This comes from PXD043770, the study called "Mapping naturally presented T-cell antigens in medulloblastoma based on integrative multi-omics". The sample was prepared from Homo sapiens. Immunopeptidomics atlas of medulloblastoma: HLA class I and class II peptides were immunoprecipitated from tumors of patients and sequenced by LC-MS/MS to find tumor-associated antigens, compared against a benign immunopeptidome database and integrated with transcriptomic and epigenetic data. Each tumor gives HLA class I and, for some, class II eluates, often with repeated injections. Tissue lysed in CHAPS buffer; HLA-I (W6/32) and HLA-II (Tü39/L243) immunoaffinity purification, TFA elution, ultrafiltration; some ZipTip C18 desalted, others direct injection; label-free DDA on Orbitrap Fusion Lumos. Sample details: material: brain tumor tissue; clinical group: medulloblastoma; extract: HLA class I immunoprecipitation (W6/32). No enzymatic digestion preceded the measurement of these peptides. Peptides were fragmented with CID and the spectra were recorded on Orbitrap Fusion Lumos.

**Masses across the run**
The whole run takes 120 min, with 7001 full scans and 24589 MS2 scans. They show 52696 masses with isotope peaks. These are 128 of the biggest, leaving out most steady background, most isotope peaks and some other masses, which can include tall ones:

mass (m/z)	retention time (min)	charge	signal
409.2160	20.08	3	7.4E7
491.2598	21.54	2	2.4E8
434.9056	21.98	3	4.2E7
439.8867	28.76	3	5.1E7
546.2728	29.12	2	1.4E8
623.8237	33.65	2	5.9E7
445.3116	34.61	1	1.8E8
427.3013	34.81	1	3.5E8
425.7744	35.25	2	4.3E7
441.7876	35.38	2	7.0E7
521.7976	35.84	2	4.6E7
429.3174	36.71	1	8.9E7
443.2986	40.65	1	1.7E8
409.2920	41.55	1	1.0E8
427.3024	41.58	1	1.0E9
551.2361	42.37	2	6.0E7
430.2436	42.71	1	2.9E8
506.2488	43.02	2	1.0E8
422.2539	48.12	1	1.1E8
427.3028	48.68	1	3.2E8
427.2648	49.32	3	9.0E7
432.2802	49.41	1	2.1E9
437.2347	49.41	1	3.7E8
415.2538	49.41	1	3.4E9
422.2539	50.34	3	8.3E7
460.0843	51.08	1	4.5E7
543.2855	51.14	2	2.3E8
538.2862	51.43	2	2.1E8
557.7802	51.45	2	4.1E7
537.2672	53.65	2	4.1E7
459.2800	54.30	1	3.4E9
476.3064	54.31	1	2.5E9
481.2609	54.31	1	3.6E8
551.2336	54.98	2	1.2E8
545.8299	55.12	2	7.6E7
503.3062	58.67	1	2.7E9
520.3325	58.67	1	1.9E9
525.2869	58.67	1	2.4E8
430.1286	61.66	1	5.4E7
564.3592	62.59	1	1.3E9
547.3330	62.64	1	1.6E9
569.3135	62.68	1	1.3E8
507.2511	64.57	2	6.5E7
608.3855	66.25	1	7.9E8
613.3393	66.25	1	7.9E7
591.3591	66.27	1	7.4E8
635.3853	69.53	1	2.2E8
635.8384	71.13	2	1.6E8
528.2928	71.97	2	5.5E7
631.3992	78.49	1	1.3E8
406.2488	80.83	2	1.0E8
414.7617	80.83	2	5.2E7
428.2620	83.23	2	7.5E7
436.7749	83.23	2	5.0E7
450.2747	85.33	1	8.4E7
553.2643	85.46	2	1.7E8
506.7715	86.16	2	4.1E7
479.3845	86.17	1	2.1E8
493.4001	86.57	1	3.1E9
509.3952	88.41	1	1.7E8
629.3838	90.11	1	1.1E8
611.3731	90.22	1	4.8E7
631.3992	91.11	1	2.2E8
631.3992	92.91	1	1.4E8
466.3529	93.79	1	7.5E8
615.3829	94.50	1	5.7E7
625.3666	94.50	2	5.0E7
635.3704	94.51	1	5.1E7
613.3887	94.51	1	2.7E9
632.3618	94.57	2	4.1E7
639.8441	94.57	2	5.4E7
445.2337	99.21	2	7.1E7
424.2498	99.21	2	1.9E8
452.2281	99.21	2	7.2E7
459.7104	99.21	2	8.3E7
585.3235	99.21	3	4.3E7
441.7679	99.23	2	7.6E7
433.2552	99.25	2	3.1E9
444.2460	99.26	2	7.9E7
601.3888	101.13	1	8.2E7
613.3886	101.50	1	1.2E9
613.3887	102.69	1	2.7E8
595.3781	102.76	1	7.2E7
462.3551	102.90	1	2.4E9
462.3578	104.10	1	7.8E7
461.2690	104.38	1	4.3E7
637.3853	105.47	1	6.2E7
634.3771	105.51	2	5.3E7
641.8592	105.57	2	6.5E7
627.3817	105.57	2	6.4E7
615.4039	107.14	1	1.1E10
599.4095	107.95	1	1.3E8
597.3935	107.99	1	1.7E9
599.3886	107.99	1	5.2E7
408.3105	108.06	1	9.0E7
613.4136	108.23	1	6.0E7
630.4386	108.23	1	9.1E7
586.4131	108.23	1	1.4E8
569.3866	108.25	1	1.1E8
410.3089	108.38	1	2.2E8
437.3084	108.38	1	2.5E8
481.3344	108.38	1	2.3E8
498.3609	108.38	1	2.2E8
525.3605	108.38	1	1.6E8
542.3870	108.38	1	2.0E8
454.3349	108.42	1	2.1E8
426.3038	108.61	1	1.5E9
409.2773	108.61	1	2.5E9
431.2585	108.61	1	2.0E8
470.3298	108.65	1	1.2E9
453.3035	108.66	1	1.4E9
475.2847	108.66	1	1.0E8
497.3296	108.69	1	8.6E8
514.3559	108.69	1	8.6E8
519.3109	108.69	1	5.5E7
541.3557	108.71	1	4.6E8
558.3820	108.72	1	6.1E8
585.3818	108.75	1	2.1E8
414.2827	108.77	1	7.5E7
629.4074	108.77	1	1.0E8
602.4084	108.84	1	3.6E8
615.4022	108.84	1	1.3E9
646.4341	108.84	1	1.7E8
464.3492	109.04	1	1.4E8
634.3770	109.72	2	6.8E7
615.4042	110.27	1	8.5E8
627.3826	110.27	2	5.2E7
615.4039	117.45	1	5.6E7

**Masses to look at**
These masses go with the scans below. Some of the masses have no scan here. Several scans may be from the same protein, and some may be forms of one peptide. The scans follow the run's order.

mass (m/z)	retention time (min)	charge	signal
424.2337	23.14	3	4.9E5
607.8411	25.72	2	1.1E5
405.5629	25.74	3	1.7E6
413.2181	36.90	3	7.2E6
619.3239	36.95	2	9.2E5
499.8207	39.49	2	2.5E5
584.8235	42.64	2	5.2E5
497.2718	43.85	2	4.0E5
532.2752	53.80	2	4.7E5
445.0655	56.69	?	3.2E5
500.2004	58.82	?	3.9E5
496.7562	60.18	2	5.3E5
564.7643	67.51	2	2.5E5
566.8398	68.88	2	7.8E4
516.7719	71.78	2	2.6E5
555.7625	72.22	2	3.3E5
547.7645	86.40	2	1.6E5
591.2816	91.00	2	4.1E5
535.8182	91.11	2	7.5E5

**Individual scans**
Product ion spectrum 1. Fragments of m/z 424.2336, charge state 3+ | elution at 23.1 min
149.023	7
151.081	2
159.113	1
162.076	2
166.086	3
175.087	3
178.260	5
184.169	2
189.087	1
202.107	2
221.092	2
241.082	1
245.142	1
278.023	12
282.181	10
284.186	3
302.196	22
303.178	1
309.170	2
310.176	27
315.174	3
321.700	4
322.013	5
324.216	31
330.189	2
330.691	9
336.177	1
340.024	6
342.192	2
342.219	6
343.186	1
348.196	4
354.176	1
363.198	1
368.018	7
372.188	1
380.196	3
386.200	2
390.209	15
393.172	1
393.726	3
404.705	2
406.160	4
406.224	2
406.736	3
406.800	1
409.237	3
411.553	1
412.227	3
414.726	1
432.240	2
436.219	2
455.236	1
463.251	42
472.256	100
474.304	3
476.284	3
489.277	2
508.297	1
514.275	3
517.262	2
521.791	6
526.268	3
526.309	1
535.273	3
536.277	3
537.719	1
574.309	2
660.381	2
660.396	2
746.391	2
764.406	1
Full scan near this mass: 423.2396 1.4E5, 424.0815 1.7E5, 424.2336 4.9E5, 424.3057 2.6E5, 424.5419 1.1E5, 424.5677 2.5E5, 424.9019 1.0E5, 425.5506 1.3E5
Suggested sequence: EVVPRGGSVSQR
P(correct): 99%
From: Phospholipid-transporting ATPase VA (ATP10A, O60312)
Marked peaks: y4++ = 245.142 | y2 = 303.178 | b3-H2O = 310.176 | y9+++ = 315.174 | b7++ = 348.196 | y3 = 390.209 | y8-H2O++ = 414.726 | b9-H2O++ = 432.240 | int PRGGS = 455.236 | y9-H2O++ = 463.251 | y9++ = 472.256 | y4 = 489.277 | y10++ = 521.791 | b8-H2O = 764.406

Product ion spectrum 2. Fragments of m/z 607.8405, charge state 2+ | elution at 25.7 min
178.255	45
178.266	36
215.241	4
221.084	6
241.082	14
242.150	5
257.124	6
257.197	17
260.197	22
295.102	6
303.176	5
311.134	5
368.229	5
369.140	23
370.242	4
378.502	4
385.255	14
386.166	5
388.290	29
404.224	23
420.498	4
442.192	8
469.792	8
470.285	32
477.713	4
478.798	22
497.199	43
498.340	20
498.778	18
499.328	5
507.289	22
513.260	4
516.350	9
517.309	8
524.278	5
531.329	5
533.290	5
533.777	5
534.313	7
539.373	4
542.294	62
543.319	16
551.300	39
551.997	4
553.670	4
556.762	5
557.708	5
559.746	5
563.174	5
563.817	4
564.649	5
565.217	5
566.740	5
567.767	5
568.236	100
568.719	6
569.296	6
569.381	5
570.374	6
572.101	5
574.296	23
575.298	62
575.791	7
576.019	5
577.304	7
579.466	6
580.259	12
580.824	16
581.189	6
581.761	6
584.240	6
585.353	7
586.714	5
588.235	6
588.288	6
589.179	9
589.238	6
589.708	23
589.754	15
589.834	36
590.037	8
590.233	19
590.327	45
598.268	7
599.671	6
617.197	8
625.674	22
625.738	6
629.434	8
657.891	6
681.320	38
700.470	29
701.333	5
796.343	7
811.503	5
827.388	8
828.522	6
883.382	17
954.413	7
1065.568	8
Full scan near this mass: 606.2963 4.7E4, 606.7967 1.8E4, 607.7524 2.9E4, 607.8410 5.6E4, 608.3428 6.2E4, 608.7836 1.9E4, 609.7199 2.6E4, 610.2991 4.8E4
Suggested sequence: EEQQALQKKL
P(correct): 99%
From: Tropomyosin beta chain (TPM2, P07951)
Marked peaks: b2-H2O = 241.082 | y2 = 260.197 | b3-H2O = 369.140 | int LQK = 370.242 | int QKK = 385.255 | int EQQ = 386.166 | y3 = 388.290 | y8-NH3++ = 470.285 | y8++ = 478.798 | b4-H2O = 497.199 | y4-H2O = 498.340 | y4-NH3 = 499.328 | y4 = 516.350 | b9-H2O++ = 533.290 | b9-NH3++ = 533.777 | y9-H2O++ = 534.313 | b9++ = 542.294 | y9++ = 543.319 | b5-H2O = 568.236 | y5 = 629.434 | b6-H2O = 681.320 | y6 = 700.470 | y7-NH3 = 811.503 | b7 = 827.388 | y7 = 828.522 | b9-H2O = 1065.568

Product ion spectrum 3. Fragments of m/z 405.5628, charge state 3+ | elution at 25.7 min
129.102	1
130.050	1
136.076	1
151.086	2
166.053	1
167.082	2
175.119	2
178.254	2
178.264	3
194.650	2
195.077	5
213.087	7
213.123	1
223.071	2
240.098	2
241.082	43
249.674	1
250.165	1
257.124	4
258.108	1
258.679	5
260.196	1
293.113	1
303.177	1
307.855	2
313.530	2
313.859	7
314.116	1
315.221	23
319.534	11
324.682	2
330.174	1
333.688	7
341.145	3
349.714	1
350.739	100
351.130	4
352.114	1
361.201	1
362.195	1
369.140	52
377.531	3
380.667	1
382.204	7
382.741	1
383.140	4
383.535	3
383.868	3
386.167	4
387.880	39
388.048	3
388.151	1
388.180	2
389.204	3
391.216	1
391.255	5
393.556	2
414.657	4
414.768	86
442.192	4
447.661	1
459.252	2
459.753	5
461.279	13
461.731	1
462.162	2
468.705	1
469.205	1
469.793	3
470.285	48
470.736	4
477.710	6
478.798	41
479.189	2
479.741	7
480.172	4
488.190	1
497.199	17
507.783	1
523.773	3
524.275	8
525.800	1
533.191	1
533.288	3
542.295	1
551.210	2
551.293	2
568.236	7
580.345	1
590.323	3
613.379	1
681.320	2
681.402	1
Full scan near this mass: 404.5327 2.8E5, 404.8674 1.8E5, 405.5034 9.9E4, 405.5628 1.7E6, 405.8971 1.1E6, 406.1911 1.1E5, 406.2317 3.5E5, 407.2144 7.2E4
The same neutral mass as scan 2, in a different charge state and at about the same time. The peaks in common include scan 2's b9++, y2 and y8++.
Suggested sequence: EEQQALQKKL
P(correct): 99%
From: Tropomyosin beta chain (TPM2, P07951)
Marked peaks: y3++ = 194.650 | int EQ-H2O = 240.098 | b2-H2O = 241.082 | y4-NH3++ = 250.165 | int QQ = 257.124 | int EQ = 258.108 | y4++ = 258.679 | y2 = 260.196 | y5++ = 315.221 | y8+++ = 319.534 | y6++ = 350.739 | b3-H2O = 369.140 | int EQQ = 386.167 | y7++ = 414.768 | y8-NH3++ = 470.285 | y8++ = 478.798 | b4-H2O = 497.199 | b9-H2O++ = 533.288 | b9++ = 542.295 | b5-H2O = 568.236 | b6-H2O = 681.320

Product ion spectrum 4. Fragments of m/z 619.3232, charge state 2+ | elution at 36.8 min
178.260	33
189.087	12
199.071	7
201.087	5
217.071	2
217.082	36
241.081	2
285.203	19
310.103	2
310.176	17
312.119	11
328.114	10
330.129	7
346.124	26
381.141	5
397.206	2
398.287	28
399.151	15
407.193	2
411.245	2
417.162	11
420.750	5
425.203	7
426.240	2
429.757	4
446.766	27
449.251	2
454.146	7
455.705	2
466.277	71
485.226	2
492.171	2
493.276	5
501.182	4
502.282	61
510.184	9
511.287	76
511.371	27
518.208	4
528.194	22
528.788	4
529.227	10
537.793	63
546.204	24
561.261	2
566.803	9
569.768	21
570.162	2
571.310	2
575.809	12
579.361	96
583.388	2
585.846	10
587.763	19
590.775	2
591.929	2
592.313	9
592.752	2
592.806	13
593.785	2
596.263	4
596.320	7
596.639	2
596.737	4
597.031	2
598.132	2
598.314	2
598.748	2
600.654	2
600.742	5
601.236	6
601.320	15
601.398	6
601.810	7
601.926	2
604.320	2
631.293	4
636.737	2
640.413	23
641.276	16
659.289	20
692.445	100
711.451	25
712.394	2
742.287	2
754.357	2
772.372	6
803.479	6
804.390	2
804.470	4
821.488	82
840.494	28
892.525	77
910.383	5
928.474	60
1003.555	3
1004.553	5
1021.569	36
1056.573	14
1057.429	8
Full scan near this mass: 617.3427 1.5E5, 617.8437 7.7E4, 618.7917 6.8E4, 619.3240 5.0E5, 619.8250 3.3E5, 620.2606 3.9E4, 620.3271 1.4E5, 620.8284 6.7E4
Suggested sequence: SEEAEIIRKY
P(correct): 99%
From: Poly [ADP-ribose] polymerase 1 (PARP1, P09874)
Marked peaks: a2 = 189.087 | b2-H2O = 199.071 | int EA = 201.087 | b2 = 217.082 | int RK = 285.203 | y2 = 310.176 | int EEA-H2O = 312.119 | b3-H2O = 328.114 | int EEA = 330.129 | b3 = 346.124 | int IRK = 398.287 | b4-H2O = 399.151 | y6++ = 411.245 | b4 = 417.162 | y7++ = 446.766 | y3-NH3 = 449.251 | y3 = 466.277 | y8-H2O++ = 502.282 | y8++ = 511.287 | int IIRK = 511.371 | a5 = 518.208 | b5-H2O = 528.194 | b9++ = 528.788 | b5 = 546.204 | y9-H2O++ = 566.803 | y9++ = 575.809 | y4 = 579.361 | a6 = 631.293 | b6-H2O = 641.276 | b6 = 659.289 | y5 = 692.445 | b7-H2O = 754.357 | b7 = 772.372 | y6-H2O = 803.479 | y6 = 821.488 | y7 = 892.525 | b8 = 928.474 | y8-H2O = 1003.555 | y8 = 1021.569 | b9 = 1056.573

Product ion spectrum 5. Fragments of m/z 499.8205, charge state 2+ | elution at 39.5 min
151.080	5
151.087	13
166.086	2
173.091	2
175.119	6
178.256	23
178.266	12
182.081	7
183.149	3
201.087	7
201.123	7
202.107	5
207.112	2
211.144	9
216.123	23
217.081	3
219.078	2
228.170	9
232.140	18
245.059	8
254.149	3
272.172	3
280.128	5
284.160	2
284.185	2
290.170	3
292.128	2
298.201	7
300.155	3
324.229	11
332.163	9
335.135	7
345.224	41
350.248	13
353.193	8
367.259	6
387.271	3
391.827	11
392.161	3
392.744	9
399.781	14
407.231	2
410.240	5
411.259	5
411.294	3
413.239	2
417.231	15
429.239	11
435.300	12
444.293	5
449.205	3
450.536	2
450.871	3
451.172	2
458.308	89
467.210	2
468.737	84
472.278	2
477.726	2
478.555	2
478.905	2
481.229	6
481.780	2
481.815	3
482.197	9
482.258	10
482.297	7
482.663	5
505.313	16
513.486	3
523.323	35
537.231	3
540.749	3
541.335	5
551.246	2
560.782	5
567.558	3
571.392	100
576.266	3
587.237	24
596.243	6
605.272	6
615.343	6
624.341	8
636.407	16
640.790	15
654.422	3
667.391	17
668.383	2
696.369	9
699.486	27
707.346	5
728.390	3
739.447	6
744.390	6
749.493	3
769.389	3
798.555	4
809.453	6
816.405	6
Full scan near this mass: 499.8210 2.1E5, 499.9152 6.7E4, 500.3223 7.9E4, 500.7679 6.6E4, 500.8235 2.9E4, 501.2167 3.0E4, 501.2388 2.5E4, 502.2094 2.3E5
Suggested sequence: EAVKLIIGR
P(correct): 99%
From: Tudor and KH domain-containing protein (TDRKH, Q9Y2W6)
Marked peaks: a2 = 173.091 | y1 = 175.119 | b2 = 201.087 | int VK = 228.170 | y2 = 232.140 | b3 = 300.155 | y3 = 345.224 | y6++ = 350.248 | y7++ = 399.781 | b4-H2O = 410.240 | y8++ = 435.300 | y4 = 458.308 | b5-H2O = 523.323 | b5 = 541.335 | y5 = 571.392 | b6-H2O = 636.407 | b6 = 654.422 | y6 = 699.486 | b7-H2O = 749.493 | y7 = 798.555

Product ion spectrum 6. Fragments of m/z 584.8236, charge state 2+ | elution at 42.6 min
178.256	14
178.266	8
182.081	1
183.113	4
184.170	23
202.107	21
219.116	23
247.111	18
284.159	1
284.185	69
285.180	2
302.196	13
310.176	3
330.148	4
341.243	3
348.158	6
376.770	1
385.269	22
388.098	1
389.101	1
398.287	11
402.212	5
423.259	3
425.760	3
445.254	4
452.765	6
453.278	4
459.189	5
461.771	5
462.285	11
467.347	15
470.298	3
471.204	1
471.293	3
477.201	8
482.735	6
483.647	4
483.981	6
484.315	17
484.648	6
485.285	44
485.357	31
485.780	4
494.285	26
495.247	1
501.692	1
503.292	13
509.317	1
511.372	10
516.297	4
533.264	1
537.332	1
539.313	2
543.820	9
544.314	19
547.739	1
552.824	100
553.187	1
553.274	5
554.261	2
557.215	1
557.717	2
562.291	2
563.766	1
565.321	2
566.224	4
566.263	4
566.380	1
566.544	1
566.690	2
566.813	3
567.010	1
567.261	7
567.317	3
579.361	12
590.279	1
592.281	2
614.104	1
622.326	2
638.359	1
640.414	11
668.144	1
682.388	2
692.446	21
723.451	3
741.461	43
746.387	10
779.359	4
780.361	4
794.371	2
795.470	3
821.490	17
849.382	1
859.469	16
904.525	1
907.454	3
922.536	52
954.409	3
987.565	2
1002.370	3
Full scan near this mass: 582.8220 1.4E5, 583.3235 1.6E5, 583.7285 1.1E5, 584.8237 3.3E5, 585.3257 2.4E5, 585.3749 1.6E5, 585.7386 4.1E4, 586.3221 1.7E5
Suggested sequence: M[+15.9949]VTEIRLKY
P(correct): 99%
From: Splicing factor 3B subunit 3 (SF3B3, Q15393)
Marked peaks: y1 = 182.081 | b2-CH4SO = 183.113 | a2 = 219.116 | b2 = 247.111 | b3-CH4SO = 284.159 | y2 = 310.176 | b3-H2O = 330.148 | b3 = 348.158 | int RLK = 398.287 | y3 = 423.259 | y7-H2O++ = 452.765 | b4-H2O = 459.189 | y7++ = 461.771 | b4 = 477.201 | b8-H2O++ = 485.285 | b8++ = 494.285 | int IRLK = 511.372 | precursor-CH4SO++ = 552.824 | a5 = 562.291 | y4 = 579.361 | b5 = 590.279 | b6-CH4SO = 682.388 | y5 = 692.446 | b6 = 746.387 | b7-CH4SO = 795.470 | y6 = 821.490 | b7 = 859.469 | y7-H2O = 904.525 | y7 = 922.536 | b8 = 987.565

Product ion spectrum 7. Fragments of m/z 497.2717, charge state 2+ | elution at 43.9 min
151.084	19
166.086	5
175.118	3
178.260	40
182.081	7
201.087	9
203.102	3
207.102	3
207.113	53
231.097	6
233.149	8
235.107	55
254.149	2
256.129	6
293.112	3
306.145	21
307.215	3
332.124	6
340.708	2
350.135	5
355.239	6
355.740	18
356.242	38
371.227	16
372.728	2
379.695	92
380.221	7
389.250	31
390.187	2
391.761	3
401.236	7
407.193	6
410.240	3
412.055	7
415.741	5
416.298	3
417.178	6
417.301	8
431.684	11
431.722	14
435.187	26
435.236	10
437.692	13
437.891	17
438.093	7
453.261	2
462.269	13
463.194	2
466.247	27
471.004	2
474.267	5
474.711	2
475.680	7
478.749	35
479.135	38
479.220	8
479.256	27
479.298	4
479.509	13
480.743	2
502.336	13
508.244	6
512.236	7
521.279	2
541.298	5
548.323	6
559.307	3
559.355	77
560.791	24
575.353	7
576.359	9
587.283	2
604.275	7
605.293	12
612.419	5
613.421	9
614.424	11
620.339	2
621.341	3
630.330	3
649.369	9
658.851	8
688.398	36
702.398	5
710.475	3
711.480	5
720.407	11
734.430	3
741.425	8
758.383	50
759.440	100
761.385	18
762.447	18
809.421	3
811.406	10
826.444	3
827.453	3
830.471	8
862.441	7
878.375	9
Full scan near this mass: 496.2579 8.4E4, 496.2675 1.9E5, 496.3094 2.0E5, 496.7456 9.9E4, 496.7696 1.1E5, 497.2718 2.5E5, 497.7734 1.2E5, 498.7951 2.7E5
Suggested sequence: YAAEGLRTL
P(correct): 99%
From: Phospholipid-transporting ATPase VA (ATP10A, O60312)
Marked peaks: a2 = 207.113 | y2 = 233.149 | b2 = 235.107 | b3 = 306.145 | y7++ = 380.221 | y3 = 389.250 | a4 = 407.193 | y8++ = 415.741 | b4-H2O = 417.178 | b8++ = 431.722 | b4 = 435.187 | y4 = 502.336 | y5 = 559.355 | b6-H2O = 587.283 | b6 = 605.293 | y6 = 688.398 | y7-H2O = 741.425 | y7 = 759.440 | y8 = 830.471 | b8 = 862.441

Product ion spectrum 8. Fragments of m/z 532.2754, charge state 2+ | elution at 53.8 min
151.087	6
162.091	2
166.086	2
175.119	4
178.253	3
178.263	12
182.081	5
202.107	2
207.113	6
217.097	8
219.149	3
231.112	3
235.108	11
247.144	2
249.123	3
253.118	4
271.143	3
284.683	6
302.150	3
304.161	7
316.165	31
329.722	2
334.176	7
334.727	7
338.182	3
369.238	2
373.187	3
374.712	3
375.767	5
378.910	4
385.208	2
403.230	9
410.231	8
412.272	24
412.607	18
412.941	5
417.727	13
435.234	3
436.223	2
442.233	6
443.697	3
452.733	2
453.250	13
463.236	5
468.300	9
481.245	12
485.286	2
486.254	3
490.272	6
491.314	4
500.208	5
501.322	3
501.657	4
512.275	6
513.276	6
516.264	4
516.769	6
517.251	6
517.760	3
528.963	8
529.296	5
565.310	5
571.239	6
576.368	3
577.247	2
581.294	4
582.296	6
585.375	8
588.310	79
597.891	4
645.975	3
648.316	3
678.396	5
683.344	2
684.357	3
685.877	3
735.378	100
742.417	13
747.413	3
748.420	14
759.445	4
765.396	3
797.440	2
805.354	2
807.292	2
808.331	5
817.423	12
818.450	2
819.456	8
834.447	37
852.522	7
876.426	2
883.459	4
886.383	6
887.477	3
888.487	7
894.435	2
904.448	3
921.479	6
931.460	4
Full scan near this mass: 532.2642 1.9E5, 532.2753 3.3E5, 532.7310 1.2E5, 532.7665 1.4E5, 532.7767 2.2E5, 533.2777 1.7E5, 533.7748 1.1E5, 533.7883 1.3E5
Suggested sequence: none found

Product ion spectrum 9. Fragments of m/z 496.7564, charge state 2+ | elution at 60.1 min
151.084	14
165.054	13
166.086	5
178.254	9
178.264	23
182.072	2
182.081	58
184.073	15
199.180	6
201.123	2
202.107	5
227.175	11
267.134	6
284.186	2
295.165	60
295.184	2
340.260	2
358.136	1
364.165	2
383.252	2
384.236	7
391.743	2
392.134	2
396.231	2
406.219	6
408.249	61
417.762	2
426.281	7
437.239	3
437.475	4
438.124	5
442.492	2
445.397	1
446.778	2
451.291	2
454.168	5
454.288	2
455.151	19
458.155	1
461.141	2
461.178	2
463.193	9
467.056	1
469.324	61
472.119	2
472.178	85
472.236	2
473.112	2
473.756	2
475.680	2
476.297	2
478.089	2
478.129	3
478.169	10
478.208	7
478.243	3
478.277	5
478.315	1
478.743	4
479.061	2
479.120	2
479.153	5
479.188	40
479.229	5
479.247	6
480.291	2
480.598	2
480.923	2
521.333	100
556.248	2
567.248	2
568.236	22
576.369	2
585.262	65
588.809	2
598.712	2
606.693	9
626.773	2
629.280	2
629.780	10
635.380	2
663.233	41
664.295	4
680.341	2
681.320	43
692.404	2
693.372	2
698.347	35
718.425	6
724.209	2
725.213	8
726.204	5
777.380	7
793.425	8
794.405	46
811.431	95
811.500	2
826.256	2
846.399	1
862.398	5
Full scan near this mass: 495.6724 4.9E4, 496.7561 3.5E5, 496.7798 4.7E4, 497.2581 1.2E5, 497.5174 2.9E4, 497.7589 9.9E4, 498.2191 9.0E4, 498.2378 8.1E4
Suggested sequence: GENGNIILY
P(correct): 95%
From: Protein transport protein Sec31A (SEC31A, O94979)
Marked peaks: y1 = 182.081 | int II-CO = 199.180 | int II = 227.175 | y2 = 295.165 | int IIL = 340.260 | b4 = 358.136 | y3 = 408.249 | b5-H2O = 454.168 | b5-NH3 = 455.151 | b5 = 472.178 | y4 = 521.333 | b6-H2O = 567.248 | b6-NH3 = 568.236 | b6 = 585.262 | y5 = 635.380 | b7-H2O = 680.341 | b7-NH3 = 681.320 | y6 = 692.404 | b7 = 698.347 | b8-H2O = 793.425 | b8-NH3 = 794.405 | b8 = 811.431

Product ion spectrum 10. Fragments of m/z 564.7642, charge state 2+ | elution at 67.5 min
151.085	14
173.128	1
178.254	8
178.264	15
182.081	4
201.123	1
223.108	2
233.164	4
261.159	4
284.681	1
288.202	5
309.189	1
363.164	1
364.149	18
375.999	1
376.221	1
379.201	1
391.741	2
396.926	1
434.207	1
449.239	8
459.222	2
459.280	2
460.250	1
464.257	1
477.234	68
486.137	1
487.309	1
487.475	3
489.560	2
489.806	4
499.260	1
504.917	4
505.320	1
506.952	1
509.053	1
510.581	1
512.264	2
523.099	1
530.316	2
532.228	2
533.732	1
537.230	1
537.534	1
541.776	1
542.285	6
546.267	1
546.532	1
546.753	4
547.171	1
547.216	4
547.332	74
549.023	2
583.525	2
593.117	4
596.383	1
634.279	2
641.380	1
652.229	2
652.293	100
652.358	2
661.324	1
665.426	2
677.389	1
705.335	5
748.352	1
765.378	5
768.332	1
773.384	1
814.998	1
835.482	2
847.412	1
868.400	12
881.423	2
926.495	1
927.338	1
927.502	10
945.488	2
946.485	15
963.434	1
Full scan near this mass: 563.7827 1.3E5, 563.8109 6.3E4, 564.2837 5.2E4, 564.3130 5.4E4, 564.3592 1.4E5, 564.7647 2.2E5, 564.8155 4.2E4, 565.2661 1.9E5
Suggested sequence: SEFLPSSGGTF
P(correct): 99%
From: Protein transport protein Sec31A (SEC31A, O94979)
Marked peaks: int FL-CO = 233.164 | int FL = 261.159 | y4-H2O = 363.164 | b3 = 364.149 | a4 = 449.239 | b4-H2O = 459.222 | b4 = 477.234 | y6-H2O = 537.230 | y7-H2O = 634.279 | y7 = 652.293 | b6 = 661.324 | b7 = 748.352 | y8 = 765.378 | b10 = 963.434

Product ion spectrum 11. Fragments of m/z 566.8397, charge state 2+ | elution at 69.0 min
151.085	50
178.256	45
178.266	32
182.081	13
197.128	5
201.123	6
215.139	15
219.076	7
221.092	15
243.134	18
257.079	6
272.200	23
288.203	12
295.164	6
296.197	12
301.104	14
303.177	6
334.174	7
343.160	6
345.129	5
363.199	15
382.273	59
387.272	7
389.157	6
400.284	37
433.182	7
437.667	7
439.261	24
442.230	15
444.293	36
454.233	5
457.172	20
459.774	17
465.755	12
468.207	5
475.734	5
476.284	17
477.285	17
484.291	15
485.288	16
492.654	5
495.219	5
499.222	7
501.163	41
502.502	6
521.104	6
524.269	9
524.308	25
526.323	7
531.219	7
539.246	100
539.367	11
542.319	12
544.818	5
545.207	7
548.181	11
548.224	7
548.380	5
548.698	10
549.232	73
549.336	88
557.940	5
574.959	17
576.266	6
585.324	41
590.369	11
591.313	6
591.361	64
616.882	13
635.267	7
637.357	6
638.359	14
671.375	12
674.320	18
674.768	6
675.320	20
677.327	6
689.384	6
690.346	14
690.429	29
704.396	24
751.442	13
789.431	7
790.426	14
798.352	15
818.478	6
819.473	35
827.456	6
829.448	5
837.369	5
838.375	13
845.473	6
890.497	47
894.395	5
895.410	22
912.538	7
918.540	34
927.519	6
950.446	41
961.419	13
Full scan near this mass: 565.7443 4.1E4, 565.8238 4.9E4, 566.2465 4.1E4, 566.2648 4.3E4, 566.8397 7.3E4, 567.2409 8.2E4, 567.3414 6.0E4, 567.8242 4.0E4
Suggested sequence: LTVEVFGVIR
P(correct): 99%
From: Splicing factor 3B subunit 3 (SF3B3, Q15393)
Marked peaks: b2-H2O = 197.128 | b2 = 215.139 | y2 = 288.203 | b3-H2O = 296.197 | y3 = 387.272 | y4 = 444.293 | y8++ = 459.774 | b5-H2O = 524.308 | b5 = 542.319 | y5 = 591.361 | b6-H2O = 671.375 | b6 = 689.384 | y6 = 690.429 | y7 = 819.473 | b8 = 845.473 | y8 = 918.540

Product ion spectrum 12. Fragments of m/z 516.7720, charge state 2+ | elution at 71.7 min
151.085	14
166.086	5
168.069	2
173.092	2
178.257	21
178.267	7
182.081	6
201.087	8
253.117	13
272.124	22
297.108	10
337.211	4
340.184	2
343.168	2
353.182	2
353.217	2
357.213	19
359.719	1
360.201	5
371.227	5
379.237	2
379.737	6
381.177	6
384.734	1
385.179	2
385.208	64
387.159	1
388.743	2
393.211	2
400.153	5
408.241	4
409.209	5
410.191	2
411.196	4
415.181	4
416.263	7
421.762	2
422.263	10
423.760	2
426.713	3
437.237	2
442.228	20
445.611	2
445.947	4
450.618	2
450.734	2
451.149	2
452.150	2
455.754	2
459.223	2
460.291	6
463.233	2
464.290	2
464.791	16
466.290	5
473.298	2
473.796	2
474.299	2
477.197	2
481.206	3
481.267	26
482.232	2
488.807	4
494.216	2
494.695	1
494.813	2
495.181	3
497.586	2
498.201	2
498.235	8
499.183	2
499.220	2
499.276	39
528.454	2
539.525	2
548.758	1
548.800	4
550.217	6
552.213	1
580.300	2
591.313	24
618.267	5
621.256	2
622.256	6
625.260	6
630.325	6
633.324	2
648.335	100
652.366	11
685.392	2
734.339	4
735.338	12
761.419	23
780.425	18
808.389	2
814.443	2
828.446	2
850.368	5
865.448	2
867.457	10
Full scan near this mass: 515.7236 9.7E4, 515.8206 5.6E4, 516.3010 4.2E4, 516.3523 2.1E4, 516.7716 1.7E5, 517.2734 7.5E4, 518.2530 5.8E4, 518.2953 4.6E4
Suggested sequence: AEALGPLQSF
P(correct): 99%
From: Sulfotransferase 1A1 (SULT1A1, P50225) (or a close relative)
Marked peaks: y1 = 166.086 | a2 = 173.092 | b2 = 201.087 | y2 = 253.117 | b3 = 272.124 | a4 = 357.213 | y3 = 381.177 | b4 = 385.208 | b5 = 442.228 | y5 = 591.313 | y6-H2O = 630.325 | y6 = 648.335 | b7 = 652.366 | y7 = 761.419 | b8 = 780.425 | y8-H2O = 814.443 | b9 = 867.457

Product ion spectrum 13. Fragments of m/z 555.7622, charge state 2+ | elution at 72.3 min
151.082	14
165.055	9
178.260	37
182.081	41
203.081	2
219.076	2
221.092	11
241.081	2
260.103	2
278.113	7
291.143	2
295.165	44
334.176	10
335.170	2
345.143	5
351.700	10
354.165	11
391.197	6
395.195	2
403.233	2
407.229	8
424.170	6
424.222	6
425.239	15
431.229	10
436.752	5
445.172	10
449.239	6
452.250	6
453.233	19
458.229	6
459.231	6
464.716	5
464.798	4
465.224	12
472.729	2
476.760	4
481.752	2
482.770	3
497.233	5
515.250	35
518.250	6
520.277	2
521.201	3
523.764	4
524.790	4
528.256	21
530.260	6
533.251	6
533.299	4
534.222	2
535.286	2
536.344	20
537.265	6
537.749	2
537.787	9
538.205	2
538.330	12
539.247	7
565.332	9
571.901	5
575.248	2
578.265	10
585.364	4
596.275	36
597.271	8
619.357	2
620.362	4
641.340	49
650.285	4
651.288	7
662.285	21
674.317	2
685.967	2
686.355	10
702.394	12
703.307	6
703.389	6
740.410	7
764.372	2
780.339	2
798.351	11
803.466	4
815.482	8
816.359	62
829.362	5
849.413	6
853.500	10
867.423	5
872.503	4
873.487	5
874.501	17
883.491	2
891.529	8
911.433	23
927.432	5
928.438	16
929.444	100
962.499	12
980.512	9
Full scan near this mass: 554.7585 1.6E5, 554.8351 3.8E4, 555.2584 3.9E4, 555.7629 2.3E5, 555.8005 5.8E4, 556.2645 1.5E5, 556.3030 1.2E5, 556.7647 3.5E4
Suggested sequence: FTSIM[+15.9949]GYLY
P(correct): 99%
From: Zinc finger protein 512 (ZNF512, Q96ME7)
Marked peaks: y1 = 182.081 | y2 = 295.165 | int GYL = 334.176 | b4-H2O = 431.229 | b4 = 449.239 | y3 = 458.229 | y4 = 515.250 | precursor-CH4SO++ = 523.764 | b5-H2O = 578.265 | b5 = 596.275 | y5 = 662.285 | b7-H2O = 798.351 | b7 = 816.359 | b8-H2O = 911.433 | b8 = 929.444

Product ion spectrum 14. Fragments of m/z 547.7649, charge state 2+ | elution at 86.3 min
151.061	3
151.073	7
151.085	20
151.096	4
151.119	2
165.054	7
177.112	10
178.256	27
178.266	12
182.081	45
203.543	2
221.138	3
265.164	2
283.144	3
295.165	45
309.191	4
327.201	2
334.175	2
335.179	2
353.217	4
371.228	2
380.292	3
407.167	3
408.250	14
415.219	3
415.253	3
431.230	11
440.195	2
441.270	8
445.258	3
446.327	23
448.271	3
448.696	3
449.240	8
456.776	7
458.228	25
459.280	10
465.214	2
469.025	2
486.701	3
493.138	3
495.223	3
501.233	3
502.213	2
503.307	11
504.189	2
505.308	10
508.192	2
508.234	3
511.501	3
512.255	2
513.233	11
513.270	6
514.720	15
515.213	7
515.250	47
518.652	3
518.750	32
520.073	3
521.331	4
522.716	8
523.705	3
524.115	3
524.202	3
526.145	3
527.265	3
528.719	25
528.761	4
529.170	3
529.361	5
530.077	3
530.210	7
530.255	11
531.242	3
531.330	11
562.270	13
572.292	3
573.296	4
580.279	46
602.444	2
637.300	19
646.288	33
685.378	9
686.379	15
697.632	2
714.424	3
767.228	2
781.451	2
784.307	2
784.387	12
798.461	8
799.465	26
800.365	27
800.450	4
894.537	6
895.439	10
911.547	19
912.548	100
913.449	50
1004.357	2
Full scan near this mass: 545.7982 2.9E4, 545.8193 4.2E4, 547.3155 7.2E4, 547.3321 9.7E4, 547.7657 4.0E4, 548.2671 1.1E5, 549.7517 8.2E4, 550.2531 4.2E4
Against scan 13, this peptide measures about 15.99 Da lighter. Shared peaks include that scan's b4, y1, y2, y3 and y4. Shifted by that mass: that scan's b5 to 580.279, b7 to 800.365, b8 to 913.449, y5 to 646.288.
Suggested sequence: FTSIMGYLY
P(correct): 99%
From: Zinc finger protein 512 (ZNF512, Q96ME7)
Marked peaks: y1 = 182.081 | y2 = 295.165 | int GYL = 334.175 | b4-H2O = 431.230 | b4 = 449.240 | y3 = 458.228 | int IMGY = 465.214 | y4 = 515.250 | b5-H2O = 562.270 | b5 = 580.279 | b6 = 637.300 | y5 = 646.288 | b7 = 800.365 | b8-H2O = 895.439 | b8 = 913.449
Another precursor seems to contribute: LLSEELLLY (2+), giving y3 = 408.250 | y4 = 521.331 | b5 = 572.292 | b6 = 685.378 | b7 = 798.461 | b8 = 911.547

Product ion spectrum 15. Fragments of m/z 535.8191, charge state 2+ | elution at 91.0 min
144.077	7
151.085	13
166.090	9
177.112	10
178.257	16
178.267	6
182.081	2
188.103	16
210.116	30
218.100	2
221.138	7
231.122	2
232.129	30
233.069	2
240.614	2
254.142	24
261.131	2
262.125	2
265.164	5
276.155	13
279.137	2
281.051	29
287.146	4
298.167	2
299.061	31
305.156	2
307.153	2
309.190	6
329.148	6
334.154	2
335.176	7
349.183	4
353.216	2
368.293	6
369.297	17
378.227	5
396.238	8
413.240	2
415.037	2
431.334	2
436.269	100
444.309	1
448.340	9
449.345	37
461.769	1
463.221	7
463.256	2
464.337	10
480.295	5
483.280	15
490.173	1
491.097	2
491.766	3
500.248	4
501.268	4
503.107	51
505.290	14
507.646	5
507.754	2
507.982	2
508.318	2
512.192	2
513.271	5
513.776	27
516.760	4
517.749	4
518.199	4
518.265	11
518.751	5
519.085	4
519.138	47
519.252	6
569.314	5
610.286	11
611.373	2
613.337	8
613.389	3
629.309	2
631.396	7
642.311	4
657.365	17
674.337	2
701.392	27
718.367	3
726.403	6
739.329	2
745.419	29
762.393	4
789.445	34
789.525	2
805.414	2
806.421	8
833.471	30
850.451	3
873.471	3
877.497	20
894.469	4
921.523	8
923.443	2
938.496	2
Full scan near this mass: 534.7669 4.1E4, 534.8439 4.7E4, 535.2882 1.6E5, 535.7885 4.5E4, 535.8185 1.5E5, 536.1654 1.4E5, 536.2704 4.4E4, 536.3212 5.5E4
Suggested sequence: unknown

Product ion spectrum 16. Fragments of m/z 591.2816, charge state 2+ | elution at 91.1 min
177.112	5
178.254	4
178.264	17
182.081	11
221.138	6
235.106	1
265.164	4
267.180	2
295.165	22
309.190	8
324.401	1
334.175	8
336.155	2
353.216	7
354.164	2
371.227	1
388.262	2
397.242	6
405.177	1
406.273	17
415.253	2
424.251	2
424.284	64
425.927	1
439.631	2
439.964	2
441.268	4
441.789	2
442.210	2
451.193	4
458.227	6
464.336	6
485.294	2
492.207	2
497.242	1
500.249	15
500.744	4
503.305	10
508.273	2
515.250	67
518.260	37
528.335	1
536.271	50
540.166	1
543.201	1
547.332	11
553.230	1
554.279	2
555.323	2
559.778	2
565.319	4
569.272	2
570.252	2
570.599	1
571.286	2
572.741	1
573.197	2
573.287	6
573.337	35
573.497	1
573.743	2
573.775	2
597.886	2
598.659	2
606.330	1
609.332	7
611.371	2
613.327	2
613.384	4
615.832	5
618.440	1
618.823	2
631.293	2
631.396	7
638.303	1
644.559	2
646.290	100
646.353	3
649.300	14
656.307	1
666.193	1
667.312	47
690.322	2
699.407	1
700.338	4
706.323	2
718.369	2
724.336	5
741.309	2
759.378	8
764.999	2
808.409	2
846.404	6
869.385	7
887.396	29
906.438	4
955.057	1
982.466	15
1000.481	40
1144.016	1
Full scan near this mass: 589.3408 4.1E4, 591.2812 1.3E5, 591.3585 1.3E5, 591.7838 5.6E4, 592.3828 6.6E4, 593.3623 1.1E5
Against scan 14, this peptide measures about 87.03 Da heavier. Recurring here: scan 14's y1, y2, y3, y4 and y5. Shifted by that mass: that scan's b4 to 536.271 (b5 here), b5 to 667.312 (b6 here), b6 to 724.336 (b7 here), b7 to 887.396 (b8 here), b8 to 1000.481 (b9 here).
Suggested sequence: SFTSIMGYLY
P(correct): 99%
From: Zinc finger protein 512 (ZNF512, Q96ME7)
Marked peaks: y1 = 182.081 | b2 = 235.106 | y2 = 295.165 | int GYL = 334.175 | b3 = 336.155 | b4-H2O = 405.177 | y3 = 458.227 | y4-H2O = 497.242 | a5 = 508.273 | y4 = 515.250 | b5-H2O = 518.260 | b5 = 536.271 | y5 = 646.290 | b6-H2O = 649.300 | b6 = 667.312 | b7-H2O = 706.323 | b7 = 724.336 | y6 = 759.378 | y7 = 846.404 | b8-H2O = 869.385 | b8 = 887.396 | b9-H2O = 982.466 | b9 = 1000.481

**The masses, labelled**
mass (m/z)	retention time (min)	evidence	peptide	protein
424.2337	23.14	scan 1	EVVPRGGSVSQR	ATP10A
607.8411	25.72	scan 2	EEQQALQKKL	TPM2
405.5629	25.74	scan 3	EEQQALQKKL	TPM2
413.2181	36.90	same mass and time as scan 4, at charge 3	SEEAEIIRKY	PARP1
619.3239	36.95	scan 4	SEEAEIIRKY	PARP1
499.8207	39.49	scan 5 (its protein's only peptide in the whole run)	EAVKLIIGR	TDRKH (rests on one peptide)
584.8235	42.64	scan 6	M[+15.9949]VTEIRLKY	SF3B3
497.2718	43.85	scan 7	YAAEGLRTL	ATP10A
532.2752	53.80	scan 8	not assigned	-
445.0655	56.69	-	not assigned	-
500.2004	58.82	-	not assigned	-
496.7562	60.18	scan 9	GENGNIILY	SEC31A
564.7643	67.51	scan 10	SEFLPSSGGTF	SEC31A
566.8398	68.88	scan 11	LTVEVFGVIR	SF3B3
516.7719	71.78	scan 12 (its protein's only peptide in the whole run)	AEALGPLQSF	SULT1A1 (or a close relative) (rests on one peptide)
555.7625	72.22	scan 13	FTSIM[+15.9949]GYLY	ZNF512
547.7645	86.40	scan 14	FTSIMGYLY	ZNF512
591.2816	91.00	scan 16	SFTSIMGYLY	ZNF512
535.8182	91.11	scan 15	not assigned	-

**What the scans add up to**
- Scans 1 and 7: 2 peptides of Phospholipid-transporting ATPase VA (ATP10A, O60312). These scans cover residues 470-481 and 803-811 of its 1499 residues.
- Scans 6 and 11: 2 peptides of Splicing factor 3B subunit 3 (SF3B3, Q15393). These scans cover residues 54-63 and 321-329 of its 1217 residues.
- Scans 9 and 10: 2 peptides of Protein transport protein Sec31A (SEC31A, O94979). These scans cover residues 93-101 and 551-561 of its 1220 residues.
- Scans 13, 14 and 16: 2 peptides of Zinc finger protein 512 (ZNF512, Q96ME7). These scans cover residues 261-270 of its 567 residues.